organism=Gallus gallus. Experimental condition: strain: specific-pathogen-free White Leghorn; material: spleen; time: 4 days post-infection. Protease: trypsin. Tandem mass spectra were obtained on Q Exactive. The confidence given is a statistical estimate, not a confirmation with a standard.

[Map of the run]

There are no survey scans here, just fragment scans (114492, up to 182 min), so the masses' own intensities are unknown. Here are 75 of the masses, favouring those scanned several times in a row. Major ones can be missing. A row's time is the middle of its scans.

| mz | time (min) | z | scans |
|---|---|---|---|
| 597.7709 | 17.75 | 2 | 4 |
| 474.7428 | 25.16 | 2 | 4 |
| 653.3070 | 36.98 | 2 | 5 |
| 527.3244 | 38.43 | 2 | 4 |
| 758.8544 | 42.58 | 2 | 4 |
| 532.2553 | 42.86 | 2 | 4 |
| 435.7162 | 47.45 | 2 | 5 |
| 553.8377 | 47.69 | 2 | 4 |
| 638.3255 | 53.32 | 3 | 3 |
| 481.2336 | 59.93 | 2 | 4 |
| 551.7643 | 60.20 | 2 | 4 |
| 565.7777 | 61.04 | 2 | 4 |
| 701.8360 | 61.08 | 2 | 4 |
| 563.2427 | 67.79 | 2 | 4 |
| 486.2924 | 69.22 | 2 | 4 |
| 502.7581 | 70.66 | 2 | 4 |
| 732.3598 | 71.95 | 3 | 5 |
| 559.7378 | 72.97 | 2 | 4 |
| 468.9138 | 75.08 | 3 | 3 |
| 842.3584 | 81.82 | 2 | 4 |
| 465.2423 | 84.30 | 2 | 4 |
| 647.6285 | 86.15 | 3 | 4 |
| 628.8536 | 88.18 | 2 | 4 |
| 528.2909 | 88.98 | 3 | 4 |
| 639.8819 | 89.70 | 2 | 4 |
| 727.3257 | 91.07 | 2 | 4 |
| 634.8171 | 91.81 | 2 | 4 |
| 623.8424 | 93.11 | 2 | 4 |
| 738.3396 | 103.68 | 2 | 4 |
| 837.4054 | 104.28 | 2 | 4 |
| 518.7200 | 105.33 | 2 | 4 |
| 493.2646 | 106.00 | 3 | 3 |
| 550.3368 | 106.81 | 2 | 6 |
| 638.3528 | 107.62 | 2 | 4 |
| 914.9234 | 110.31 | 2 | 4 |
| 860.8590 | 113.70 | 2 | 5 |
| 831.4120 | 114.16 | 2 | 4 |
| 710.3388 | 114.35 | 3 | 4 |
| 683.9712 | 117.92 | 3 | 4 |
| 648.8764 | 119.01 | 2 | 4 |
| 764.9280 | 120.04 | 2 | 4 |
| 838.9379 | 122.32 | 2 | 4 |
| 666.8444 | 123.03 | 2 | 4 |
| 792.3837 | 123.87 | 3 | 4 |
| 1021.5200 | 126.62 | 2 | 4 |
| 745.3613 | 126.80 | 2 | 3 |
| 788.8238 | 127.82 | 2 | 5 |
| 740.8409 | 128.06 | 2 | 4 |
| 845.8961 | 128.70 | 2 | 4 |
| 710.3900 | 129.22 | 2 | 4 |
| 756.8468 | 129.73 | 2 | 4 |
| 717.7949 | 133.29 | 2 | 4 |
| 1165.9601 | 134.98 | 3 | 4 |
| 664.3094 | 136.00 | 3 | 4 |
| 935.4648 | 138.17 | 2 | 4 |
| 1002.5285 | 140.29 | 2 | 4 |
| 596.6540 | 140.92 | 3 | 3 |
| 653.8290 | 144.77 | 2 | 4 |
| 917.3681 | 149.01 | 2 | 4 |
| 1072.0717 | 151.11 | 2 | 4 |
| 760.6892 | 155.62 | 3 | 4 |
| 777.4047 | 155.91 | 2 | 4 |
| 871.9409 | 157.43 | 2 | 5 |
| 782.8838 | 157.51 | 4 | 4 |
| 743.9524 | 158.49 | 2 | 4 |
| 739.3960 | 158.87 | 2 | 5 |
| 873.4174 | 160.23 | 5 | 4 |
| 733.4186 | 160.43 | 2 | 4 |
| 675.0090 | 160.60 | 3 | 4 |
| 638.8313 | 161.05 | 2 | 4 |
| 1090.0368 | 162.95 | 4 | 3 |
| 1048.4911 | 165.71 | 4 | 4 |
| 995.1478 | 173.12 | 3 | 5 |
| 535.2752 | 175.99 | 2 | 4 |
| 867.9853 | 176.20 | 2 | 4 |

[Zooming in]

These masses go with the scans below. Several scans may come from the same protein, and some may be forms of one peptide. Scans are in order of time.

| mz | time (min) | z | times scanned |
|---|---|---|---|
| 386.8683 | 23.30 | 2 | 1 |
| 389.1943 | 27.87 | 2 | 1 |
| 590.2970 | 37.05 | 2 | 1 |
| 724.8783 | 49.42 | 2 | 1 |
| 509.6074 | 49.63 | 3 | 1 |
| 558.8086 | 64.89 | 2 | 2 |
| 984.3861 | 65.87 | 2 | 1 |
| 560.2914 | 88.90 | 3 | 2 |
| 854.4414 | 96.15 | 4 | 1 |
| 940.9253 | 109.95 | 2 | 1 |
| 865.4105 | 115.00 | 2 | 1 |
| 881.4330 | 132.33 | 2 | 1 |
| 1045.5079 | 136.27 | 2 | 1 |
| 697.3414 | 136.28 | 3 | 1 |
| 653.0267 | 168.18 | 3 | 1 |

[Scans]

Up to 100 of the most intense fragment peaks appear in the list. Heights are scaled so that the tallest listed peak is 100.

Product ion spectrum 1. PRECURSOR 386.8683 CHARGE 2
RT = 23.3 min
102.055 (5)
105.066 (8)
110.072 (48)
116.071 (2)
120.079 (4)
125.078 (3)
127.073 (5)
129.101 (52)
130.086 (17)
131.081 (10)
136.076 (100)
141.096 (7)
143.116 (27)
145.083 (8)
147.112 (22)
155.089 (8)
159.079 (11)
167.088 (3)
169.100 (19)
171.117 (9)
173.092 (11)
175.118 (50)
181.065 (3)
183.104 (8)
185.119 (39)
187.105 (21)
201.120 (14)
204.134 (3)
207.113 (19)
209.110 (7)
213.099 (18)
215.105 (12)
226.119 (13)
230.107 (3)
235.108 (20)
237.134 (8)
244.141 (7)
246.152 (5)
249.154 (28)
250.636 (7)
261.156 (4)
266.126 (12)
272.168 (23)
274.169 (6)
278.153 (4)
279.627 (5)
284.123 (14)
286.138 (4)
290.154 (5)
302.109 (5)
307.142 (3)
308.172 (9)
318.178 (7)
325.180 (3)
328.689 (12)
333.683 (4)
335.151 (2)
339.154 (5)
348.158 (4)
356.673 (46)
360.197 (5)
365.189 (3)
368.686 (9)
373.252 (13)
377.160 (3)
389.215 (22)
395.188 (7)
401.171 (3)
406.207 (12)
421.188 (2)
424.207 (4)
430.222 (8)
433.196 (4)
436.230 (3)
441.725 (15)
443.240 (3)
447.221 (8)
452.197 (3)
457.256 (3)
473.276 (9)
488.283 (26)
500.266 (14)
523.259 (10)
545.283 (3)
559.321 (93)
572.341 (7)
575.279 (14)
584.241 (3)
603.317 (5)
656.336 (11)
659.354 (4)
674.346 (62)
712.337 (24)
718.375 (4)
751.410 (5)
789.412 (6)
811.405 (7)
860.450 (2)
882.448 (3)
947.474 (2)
Peak identities: none
ID: unknown
Several fragments fit a peptide of similar m/z: LYAVHQEGNK/3 at m/z 386.87, with y1 147.112, y2 261.156, y3 318.178, y4 447.221, y5 575.279, y6 712.337, y7 811.405, y8 882.448

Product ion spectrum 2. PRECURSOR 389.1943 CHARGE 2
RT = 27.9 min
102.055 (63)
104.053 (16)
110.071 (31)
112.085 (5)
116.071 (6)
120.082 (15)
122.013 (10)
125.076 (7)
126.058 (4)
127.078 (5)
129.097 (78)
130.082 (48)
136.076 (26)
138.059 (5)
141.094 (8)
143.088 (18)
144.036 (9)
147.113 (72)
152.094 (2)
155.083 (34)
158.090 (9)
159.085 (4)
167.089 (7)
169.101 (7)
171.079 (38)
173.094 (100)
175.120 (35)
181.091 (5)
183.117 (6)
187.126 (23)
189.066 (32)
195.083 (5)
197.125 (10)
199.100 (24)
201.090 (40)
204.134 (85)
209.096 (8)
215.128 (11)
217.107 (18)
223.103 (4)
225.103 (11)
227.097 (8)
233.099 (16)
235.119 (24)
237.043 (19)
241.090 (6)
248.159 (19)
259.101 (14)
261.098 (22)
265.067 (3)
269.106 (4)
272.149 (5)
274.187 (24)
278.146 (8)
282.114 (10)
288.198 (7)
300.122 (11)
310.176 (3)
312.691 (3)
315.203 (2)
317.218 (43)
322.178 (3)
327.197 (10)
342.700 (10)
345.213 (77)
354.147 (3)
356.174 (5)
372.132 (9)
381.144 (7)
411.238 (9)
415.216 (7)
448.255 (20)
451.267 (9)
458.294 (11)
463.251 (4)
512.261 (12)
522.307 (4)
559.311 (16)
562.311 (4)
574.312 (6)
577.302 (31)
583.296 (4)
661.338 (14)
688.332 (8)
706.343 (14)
Peak identities:
173.094 a2
204.134 y2
147.113 y1
102.055 immonium E
317.218 y3
201.090 b2
577.302 y5
448.255 y4
104.053 immonium M
706.343 y6
688.332 y6-H2O
ID: AEEMLGK, 0.99
Source protein: Growth factor receptor bound protein 2 (GRB2, A0A8V1APV6)

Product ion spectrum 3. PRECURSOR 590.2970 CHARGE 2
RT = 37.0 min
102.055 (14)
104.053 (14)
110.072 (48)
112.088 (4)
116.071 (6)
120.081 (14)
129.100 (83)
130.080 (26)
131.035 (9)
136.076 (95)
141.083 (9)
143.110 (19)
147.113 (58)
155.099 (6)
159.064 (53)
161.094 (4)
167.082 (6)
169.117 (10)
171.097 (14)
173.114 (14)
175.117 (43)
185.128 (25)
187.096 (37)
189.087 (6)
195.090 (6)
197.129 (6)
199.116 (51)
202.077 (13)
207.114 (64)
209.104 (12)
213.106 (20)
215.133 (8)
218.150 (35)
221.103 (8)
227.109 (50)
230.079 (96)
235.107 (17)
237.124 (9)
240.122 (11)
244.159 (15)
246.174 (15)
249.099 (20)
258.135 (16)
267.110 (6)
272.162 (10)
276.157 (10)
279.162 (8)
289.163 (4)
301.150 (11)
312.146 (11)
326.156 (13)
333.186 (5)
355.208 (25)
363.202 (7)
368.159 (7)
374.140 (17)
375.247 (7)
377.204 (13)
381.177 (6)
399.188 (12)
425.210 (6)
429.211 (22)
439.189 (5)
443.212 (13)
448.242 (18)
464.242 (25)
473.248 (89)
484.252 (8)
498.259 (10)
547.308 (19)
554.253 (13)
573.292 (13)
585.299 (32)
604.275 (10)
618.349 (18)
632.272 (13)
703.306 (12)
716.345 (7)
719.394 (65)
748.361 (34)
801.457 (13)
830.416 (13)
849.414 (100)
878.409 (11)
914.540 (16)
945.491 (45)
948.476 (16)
Peak identities:
136.076 immonium Y
473.248 y9++
719.394 y7
207.114 a2
147.113 y1
945.491 y9
464.242 y9-H2O++
547.308 y5
448.242 y4
618.349 y6
235.107 b2
102.055 immonium E
377.204 y3
399.188 int(APET)
498.259 int(PETAV)
272.162 int(TAV)
276.157 y2
ID: YAPETAVATEK, 0.99
Source protein: Meiosis regulator for oocyte development (MIOS, F1NS24)

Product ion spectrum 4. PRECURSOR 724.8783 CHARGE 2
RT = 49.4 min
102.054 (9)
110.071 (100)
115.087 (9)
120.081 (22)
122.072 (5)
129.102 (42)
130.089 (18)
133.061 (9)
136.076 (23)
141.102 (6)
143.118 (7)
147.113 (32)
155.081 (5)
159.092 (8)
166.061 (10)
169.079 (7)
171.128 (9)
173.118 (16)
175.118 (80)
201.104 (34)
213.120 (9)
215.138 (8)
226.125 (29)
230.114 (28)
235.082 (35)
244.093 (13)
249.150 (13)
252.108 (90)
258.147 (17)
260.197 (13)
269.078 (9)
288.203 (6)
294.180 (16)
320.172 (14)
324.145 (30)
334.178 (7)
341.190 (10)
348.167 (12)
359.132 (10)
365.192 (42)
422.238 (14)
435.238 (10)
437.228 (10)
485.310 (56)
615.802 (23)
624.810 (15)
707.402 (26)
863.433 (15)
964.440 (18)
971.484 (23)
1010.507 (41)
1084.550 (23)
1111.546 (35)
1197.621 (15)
Peak identities:
110.071 immonium H
252.108 b2
485.310 y4
129.102 y1-H2O
365.192 b3
235.082 b2-NH3
147.113 y1
971.484 y9
1084.550 y10
964.440 b9
130.089 y1-NH3
260.197 y2
348.167 b3-NH3
102.054 immonium E
ID: NHLLAGNEDPQLK, 0.99
Source protein: Meiosis regulator for oocyte development (MIOS, F1NS24)

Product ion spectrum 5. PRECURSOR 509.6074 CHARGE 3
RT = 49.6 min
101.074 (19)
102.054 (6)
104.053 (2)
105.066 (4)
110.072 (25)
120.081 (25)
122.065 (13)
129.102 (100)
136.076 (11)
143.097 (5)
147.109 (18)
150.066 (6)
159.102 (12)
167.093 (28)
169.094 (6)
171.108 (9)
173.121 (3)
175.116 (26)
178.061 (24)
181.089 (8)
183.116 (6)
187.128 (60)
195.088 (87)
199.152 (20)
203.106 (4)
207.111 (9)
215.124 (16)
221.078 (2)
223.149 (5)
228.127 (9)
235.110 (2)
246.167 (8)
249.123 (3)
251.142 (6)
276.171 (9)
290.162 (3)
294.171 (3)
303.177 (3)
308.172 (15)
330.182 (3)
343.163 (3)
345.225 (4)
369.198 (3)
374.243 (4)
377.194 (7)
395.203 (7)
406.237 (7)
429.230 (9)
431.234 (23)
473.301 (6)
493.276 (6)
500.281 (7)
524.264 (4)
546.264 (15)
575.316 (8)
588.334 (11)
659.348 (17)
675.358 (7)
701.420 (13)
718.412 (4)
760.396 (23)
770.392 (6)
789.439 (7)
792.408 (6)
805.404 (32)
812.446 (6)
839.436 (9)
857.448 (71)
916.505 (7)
Peak identities:
195.088 b2
857.448 y7
167.093 a2
175.116 y1
120.081 immonium F
110.072 immonium H
431.234 y3
760.396 y6
659.348 y5
546.264 y4
308.172 b3
839.436 y7-H2O
207.111 int(SF-CO)
429.230 y7++
276.171 int(FK)
377.194 b4-H2O
395.203 b4
493.276 y8++
524.264 b5-H2O
303.177 y2
290.162 b3-H2O
330.182 y5++
235.110 int(SF)
ID: GHISFKPTLDQQR, 0.99
Source protein: Inter-alpha-trypsin inhibitor heavy chain H3 (ITIH3, A0A8V1AHC2)

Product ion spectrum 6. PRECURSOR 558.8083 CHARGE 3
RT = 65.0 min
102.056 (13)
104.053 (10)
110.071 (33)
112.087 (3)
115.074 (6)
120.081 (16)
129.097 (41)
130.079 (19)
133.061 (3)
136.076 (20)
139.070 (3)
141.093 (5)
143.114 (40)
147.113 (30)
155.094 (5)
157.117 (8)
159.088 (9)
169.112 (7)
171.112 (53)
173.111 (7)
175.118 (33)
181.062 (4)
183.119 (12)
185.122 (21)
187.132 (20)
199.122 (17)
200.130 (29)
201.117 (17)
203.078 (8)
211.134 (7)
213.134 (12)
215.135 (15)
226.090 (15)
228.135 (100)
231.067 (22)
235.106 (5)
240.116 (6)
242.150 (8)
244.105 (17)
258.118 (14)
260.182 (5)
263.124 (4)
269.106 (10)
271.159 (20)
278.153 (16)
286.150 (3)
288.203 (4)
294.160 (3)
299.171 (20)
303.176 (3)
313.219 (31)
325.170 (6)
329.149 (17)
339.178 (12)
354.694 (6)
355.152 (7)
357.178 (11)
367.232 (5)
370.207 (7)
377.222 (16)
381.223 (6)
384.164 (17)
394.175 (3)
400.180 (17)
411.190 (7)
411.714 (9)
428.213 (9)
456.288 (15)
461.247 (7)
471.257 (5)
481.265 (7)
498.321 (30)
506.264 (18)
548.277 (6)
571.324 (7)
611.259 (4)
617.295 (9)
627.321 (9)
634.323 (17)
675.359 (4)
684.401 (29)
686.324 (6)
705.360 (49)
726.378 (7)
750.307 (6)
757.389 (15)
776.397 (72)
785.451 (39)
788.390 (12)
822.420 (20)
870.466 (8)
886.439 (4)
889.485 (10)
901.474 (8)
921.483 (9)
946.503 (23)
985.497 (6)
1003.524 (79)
Peak identities: none
ID: unassigned

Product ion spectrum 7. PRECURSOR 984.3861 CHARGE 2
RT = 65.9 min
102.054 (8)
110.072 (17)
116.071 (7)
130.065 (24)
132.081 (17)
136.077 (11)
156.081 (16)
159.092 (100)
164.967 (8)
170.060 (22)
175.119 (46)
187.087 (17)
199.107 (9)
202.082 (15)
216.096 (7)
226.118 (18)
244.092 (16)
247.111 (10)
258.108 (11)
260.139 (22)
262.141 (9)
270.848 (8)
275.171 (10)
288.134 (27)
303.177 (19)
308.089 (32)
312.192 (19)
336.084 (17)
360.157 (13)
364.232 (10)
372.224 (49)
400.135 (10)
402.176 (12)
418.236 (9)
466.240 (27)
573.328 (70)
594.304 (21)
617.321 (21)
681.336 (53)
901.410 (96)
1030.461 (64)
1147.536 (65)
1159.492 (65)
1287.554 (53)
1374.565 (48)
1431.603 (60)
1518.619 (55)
Peak identities:
159.092 immonium W
901.410 y7
1159.492 y9
1030.461 y8
1431.603 y12
1518.619 y13
1287.554 y10
681.336 y5
1374.565 y11
175.119 y1
308.089 a2
466.240 y3
594.304 y4
303.177 y2
336.084 b2
202.082 int(NS)
136.077 immonium Y
258.108 int(QE)
102.054 immonium E
216.096 int(SQ)
ID: WC[+45.9877]NSGSQEEGYSQYQR, 0.99
Source protein: THO complex 7 (THOC7, F1N915)

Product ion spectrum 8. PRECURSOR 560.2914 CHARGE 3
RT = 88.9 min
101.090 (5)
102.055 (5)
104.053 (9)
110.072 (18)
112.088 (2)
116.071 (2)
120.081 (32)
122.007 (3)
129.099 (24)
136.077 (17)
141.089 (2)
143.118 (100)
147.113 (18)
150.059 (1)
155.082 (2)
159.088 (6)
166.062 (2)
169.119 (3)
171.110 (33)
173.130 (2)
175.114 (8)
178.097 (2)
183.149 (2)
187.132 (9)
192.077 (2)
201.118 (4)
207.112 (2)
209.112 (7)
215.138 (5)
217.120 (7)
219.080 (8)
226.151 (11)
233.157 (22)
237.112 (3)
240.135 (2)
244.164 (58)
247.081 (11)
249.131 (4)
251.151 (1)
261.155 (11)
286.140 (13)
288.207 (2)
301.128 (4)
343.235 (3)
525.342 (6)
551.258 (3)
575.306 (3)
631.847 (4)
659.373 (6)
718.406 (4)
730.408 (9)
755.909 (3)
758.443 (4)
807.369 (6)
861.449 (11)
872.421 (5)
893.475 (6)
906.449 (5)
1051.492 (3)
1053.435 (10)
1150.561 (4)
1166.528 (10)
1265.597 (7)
Peak identities:
143.118 a2
244.164 y2
171.110 b2
110.072 immonium H
147.113 y1
286.140 b3
104.053 immonium M
893.475 y8
102.055 immonium E
631.847 y12++
575.306 y11++
343.235 y3
ID: GIDMLNAAHEGNLVPK, 0.99
Source protein: Inter-alpha-trypsin inhibitor heavy chain H3 (ITIH3, A0A8V1AHC2)

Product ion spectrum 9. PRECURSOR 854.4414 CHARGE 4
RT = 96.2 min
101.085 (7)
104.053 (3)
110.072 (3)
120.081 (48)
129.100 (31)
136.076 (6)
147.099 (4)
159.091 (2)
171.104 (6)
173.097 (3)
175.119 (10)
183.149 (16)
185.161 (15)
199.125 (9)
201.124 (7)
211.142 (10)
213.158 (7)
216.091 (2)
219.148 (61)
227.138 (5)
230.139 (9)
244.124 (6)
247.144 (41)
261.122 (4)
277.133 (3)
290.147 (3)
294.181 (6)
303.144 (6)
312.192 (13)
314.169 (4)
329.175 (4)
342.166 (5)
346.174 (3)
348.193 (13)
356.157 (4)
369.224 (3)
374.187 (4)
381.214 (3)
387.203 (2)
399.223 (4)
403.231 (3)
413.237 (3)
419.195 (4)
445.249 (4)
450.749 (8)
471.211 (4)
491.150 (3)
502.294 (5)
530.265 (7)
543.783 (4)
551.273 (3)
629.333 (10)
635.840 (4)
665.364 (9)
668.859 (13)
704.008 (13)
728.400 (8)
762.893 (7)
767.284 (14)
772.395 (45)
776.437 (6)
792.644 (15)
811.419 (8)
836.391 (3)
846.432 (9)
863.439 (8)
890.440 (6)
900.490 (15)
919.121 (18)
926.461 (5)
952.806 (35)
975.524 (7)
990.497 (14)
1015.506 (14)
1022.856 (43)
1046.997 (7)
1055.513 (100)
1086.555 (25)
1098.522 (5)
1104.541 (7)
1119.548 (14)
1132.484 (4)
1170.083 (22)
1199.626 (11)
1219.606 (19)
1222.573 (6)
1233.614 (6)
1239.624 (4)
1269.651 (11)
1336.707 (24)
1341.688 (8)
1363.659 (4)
Peak identities:
1055.513 y20++
219.148 a2
120.081 immonium F
772.395 y7
1022.856 y29+++
247.144 b2
952.806 y27+++
1086.555 y10
1170.083 y22++
1219.606 y23++
919.121 y26+++
900.490 y8
1015.506 y9
1119.548 y21++
990.497 b28+++
704.008 y20+++
348.193 b3
312.192 int(TPL)
1199.626 y11
629.333 int(PLTSMV)
175.119 y1
846.432 y24+++
450.749 y8++
728.400 b7-H2O
1046.997 y20-NH3++
530.265 int(PLTSM)
201.124 int(VT)
294.181 int(TPL-H2O)
445.249 b4
635.840 y12++
543.783 y10++
419.195 int(TSMV)
329.175 y6-H2O++
399.223 int(PLTS)
104.053 immonium M
413.237 int(TPLT)
ID: FVTPLTSMVVTKPEGNENQAAIADKPTEAQAR picked at isotope +1, 0.99
Source protein: Inter-alpha-trypsin inhibitor heavy chain H3 (ITIH3, A0A8V1AHC2)

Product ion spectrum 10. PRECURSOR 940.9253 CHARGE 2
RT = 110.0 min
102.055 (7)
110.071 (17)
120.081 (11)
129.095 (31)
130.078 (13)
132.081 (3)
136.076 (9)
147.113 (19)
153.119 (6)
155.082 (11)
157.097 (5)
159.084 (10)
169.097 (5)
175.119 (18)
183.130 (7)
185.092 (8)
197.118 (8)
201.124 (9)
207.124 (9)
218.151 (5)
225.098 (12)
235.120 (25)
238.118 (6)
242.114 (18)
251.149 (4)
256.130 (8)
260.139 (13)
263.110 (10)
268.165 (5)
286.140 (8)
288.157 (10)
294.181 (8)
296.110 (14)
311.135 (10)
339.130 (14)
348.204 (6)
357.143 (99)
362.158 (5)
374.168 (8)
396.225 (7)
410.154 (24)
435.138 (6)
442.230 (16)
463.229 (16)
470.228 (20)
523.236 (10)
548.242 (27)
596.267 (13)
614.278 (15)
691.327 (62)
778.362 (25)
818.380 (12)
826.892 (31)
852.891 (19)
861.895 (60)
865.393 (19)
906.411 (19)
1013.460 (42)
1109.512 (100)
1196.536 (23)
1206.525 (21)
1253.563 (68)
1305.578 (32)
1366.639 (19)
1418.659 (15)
Peak identities:
1109.512 y10
357.143 int(PGSD)
1253.563 y12
691.327 y6
861.895 y17++
778.362 y7
410.154 y3
1196.536 y11
470.228 int(PGSDI)
852.891 y17-H2O++
147.113 y1
865.393 y8
1366.639 y13
242.114 int(SPG)
296.110 y2
155.082 int(PG)
120.081 immonium F
523.236 y4
185.092 int(SP)
286.140 int(DIG)
256.130 b3
396.225 int(PALN)
238.118 b3-H2O
169.097 int(PA)
157.097 int(SP-CO)
ID: ASPGSDIGSPFSSPALNC[+45.9877]K, 0.99
Source protein: Nucleoporin NDC1 (NDC1, A0A8V1A6U4)

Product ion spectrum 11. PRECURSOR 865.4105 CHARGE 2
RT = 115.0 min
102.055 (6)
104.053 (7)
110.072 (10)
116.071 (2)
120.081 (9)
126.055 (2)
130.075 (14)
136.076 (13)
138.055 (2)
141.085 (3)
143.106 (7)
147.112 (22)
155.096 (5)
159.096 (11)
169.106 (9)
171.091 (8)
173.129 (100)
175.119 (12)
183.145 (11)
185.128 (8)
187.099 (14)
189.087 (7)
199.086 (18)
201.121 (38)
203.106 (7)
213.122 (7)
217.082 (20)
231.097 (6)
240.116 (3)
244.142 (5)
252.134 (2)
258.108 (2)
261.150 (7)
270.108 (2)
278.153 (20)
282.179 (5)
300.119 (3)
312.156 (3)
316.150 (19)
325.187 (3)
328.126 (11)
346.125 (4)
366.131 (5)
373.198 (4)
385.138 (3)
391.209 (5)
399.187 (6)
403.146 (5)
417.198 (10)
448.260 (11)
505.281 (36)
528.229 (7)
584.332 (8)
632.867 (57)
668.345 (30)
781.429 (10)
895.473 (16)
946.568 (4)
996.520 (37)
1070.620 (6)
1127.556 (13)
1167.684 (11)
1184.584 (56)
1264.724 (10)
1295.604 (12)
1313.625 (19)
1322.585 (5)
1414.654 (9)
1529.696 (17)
Peak identities:
173.129 a2
1184.584 y11
201.121 b2
996.520 y9
505.281 y5
668.345 y6
147.112 y1
217.082 int(DT)
278.153 y2
316.150 b3
1313.625 y12
1529.696 y14
895.473 y8
1127.556 y10
136.076 immonium Y
1295.604 y12-H2O
448.260 y4
781.429 y7
417.198 b4
189.087 int(DT-CO)
104.053 immonium M
528.229 b5-H2O
102.055 immonium E
399.187 b4-H2O
231.097 int(TE)
403.146 int(DTEG)
346.125 int(DTE)
ID: SIDTEGMTNLYGGIMK, 0.99
Source protein: Inter-alpha-trypsin inhibitor heavy chain H3 (ITIH3, A0A8V1AHC2)

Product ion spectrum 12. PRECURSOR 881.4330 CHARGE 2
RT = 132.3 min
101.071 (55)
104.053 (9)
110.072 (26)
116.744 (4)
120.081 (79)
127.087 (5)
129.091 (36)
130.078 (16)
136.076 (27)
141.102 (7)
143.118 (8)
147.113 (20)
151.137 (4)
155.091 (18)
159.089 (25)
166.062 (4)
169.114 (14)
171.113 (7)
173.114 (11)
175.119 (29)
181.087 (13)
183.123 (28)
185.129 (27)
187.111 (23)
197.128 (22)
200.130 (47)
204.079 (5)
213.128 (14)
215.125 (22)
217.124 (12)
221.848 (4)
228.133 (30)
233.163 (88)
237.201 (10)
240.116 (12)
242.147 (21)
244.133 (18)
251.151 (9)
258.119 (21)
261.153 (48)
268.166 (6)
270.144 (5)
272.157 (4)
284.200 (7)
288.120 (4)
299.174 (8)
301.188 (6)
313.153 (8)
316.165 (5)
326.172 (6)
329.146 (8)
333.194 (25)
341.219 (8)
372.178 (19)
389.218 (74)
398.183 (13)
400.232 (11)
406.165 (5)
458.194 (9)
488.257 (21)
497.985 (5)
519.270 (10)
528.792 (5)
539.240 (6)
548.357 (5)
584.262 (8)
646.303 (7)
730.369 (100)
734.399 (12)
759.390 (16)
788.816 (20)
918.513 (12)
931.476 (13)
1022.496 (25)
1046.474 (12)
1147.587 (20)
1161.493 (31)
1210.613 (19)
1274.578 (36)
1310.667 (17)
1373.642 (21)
Peak identities:
730.369 y5
233.163 a2
120.081 immonium F
389.218 b3
101.071 immonium Q
1274.578 y10
1161.493 y9
159.089 immonium W
333.194 y2
1373.642 y11
147.113 y1
398.183 int(PNW)
1046.474 y8
519.270 y3
341.219 int(IQV)
584.262 int(PNWW)
316.165 y2-NH3
ID: FIQVLDNSDPNWWK, 0.99
Source protein: Growth factor receptor bound protein 2 (GRB2, A0A8V1APV6)

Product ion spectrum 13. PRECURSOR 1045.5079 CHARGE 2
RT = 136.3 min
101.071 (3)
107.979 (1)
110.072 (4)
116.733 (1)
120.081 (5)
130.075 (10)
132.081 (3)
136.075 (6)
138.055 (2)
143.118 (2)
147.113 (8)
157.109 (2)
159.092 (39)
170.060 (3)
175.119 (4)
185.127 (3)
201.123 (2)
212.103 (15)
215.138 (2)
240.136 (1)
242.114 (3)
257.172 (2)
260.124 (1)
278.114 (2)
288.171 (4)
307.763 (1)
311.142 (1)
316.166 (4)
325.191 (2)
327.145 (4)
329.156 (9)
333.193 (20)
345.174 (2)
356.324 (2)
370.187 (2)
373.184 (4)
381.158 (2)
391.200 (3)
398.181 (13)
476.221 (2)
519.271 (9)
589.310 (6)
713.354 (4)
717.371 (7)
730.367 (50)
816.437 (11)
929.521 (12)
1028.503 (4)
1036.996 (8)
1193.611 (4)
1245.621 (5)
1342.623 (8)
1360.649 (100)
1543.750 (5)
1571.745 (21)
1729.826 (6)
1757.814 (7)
Against scan 12, the neutral mass is about 328.15 Da heavier. Shared peaks include scan 12's y1, y2, y3 and y5. Shifted by that mass: scan 12's b3 to 717.371 (b6 here).
Peak identities:
1360.649 b12
730.367 y5
159.092 immonium W
1571.745 b14
333.193 y2
212.103 int(PN)
398.181 int(PNW)
929.521 b8
816.437 b7
519.271 y3
329.156 b3
1036.996 precursor-NH3++
147.113 y1
1757.814 b15
717.371 b6
1729.826 a15
589.310 b5
120.081 immonium F
1245.621 b11
1543.750 a14
316.166 y2-NH3
101.071 immonium Q
476.221 b4
ID: RGDFIQVLDNSDPNWWK, 0.99
Source protein: Growth factor receptor bound protein 2 (GRB2, A0A8V1APV6)

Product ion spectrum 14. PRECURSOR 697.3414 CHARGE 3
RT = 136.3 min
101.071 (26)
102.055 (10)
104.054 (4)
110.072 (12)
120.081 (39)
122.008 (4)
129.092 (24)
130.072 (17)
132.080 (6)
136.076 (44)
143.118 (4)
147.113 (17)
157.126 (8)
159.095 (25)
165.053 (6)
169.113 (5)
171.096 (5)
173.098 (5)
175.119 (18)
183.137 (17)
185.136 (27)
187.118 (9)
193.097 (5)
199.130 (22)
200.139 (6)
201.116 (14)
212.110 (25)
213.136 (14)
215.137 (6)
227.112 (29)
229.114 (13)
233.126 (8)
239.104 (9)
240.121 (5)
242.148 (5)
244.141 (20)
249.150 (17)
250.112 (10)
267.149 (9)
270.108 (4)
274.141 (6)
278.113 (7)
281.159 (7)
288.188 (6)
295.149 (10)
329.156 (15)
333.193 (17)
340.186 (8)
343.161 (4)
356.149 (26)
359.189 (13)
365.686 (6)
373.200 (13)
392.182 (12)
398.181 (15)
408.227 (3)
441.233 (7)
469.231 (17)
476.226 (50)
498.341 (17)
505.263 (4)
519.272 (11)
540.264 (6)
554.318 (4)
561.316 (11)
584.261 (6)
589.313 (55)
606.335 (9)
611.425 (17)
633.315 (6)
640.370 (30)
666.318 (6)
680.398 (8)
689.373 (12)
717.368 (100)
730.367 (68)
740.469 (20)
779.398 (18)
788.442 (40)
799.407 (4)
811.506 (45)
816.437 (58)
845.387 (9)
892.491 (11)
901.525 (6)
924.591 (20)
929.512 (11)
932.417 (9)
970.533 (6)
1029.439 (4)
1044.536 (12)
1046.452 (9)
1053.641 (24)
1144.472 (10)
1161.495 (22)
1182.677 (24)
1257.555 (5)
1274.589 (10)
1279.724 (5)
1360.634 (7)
Same neutral mass as scan 13, in a different charge state and at about the same time. The peaks in common include that scan's b6, b7, b8, b12, y1, y2, y3 and y5.
Peak identities:
717.368 b6
730.367 y5
816.437 b7
589.313 b5
476.226 b4
788.442 a7
120.081 immonium F
101.071 immonium Q
1161.495 y9
147.113 y1
333.193 y2
398.181 int(PNW)
329.156 b3
359.189 b6++
689.373 a6
1044.536 b9
519.272 y3
561.316 a5
929.512 b8
1274.589 y10
1144.472 y9-NH3
932.417 y7
845.387 y6
1360.634 b12
365.686 y5++
633.315 y4
584.261 int(PNWW)
901.525 a8
1257.555 y10-NH3
799.407 b7-NH3
1029.439 y8-NH3
343.161 int(LDN)
ID: RGDFIQVLDNSDPNWWK, 0.99
Source protein: Growth factor receptor bound protein 2 (GRB2, A0A8V1APV6)

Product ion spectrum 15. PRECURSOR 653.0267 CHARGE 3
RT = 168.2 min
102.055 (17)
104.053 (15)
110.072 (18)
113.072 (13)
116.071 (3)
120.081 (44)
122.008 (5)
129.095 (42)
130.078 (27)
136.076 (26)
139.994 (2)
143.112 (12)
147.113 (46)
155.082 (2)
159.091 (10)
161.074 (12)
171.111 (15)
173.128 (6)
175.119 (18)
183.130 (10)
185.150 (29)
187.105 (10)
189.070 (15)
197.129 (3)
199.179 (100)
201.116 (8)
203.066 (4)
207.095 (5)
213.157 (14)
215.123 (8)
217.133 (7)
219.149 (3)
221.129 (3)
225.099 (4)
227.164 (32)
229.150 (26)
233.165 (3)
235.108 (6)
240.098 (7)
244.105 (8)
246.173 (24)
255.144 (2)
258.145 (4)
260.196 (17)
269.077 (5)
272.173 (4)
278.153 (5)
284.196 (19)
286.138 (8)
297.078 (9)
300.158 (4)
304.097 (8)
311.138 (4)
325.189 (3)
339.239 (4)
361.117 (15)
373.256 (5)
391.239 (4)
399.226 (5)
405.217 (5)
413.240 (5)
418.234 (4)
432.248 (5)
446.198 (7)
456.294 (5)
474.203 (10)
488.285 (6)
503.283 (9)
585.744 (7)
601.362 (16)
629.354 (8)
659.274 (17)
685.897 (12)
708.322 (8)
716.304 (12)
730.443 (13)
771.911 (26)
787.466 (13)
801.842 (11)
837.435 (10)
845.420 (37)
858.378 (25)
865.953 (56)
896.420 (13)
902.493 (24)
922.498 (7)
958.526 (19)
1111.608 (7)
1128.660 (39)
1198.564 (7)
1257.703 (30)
Peak identities:
199.179 a2
865.953 y16++
147.113 y1
1128.660 y10
1257.703 y11
771.911 y14++
284.196 b3
102.055 immonium E
260.196 y2
104.053 immonium M
361.117 int(GMGD)
730.443 y6
685.897 y12++
837.435 y15++
503.283 y4
629.354 y11++
286.138 int(GDI)
304.097 int(MGD)
922.498 y17++
413.240 int(IEGL)
399.226 int(GLID)
300.158 int(IEG)
ID: LLGMGDIEGLIDKVNELK, 0.99
Source protein: Signal recognition particle 54 kDa protein (SRP54, A0A8V0XZ11)

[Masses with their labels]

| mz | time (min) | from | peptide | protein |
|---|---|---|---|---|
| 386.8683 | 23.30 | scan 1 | not assigned | - |
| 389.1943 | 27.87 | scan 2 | AEEMLGK | GRB2 |
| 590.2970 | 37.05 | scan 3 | YAPETAVATEK | MIOS |
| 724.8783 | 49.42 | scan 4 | NHLLAGNEDPQLK | MIOS |
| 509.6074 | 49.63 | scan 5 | GHISFKPTLDQQR | ITIH3 |
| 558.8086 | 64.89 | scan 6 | not assigned | - |
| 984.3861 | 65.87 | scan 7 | WC[+45.9877]NSGSQEEGYSQYQR | THOC7 |
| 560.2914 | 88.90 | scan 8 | GIDMLNAAHEGNLVPK | ITIH3 |
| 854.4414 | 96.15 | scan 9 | FVTPLTSMVVTKPEGNENQAAIADKPTEAQAR picked at isotope +1 | ITIH3 |
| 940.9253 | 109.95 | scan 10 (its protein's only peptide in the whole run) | ASPGSDIGSPFSSPALNC[+45.9877]K | NDC1 (rests on one peptide) |
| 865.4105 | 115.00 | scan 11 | SIDTEGMTNLYGGIMK | ITIH3 |
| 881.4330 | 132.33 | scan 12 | FIQVLDNSDPNWWK | GRB2 |
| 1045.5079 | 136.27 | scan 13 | RGDFIQVLDNSDPNWWK | GRB2 |
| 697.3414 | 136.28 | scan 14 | RGDFIQVLDNSDPNWWK | GRB2 |
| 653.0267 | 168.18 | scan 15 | LLGMGDIEGLIDKVNELK | SRP54 |

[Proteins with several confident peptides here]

- Scans 2, 12, 13 and 14: 3 peptides of Growth factor receptor bound protein 2 (GRB2, A0A8V1APV6). These scans cover residues 92-98 and 201-217 of its 239 residues.
- Scans 3 and 4: 2 peptides of Meiosis regulator for oocyte development (MIOS, F1NS24). These scans cover residues 151-161 and 413-425 of its 877 residues.
- Scans 5, 8, 9 and 11: 4 peptides of Inter-alpha-trypsin inhibitor heavy chain H3 (ITIH3, A0A8V1AHC2). These scans cover residues 221-233, 352-383 and 593-624 of its 892 residues.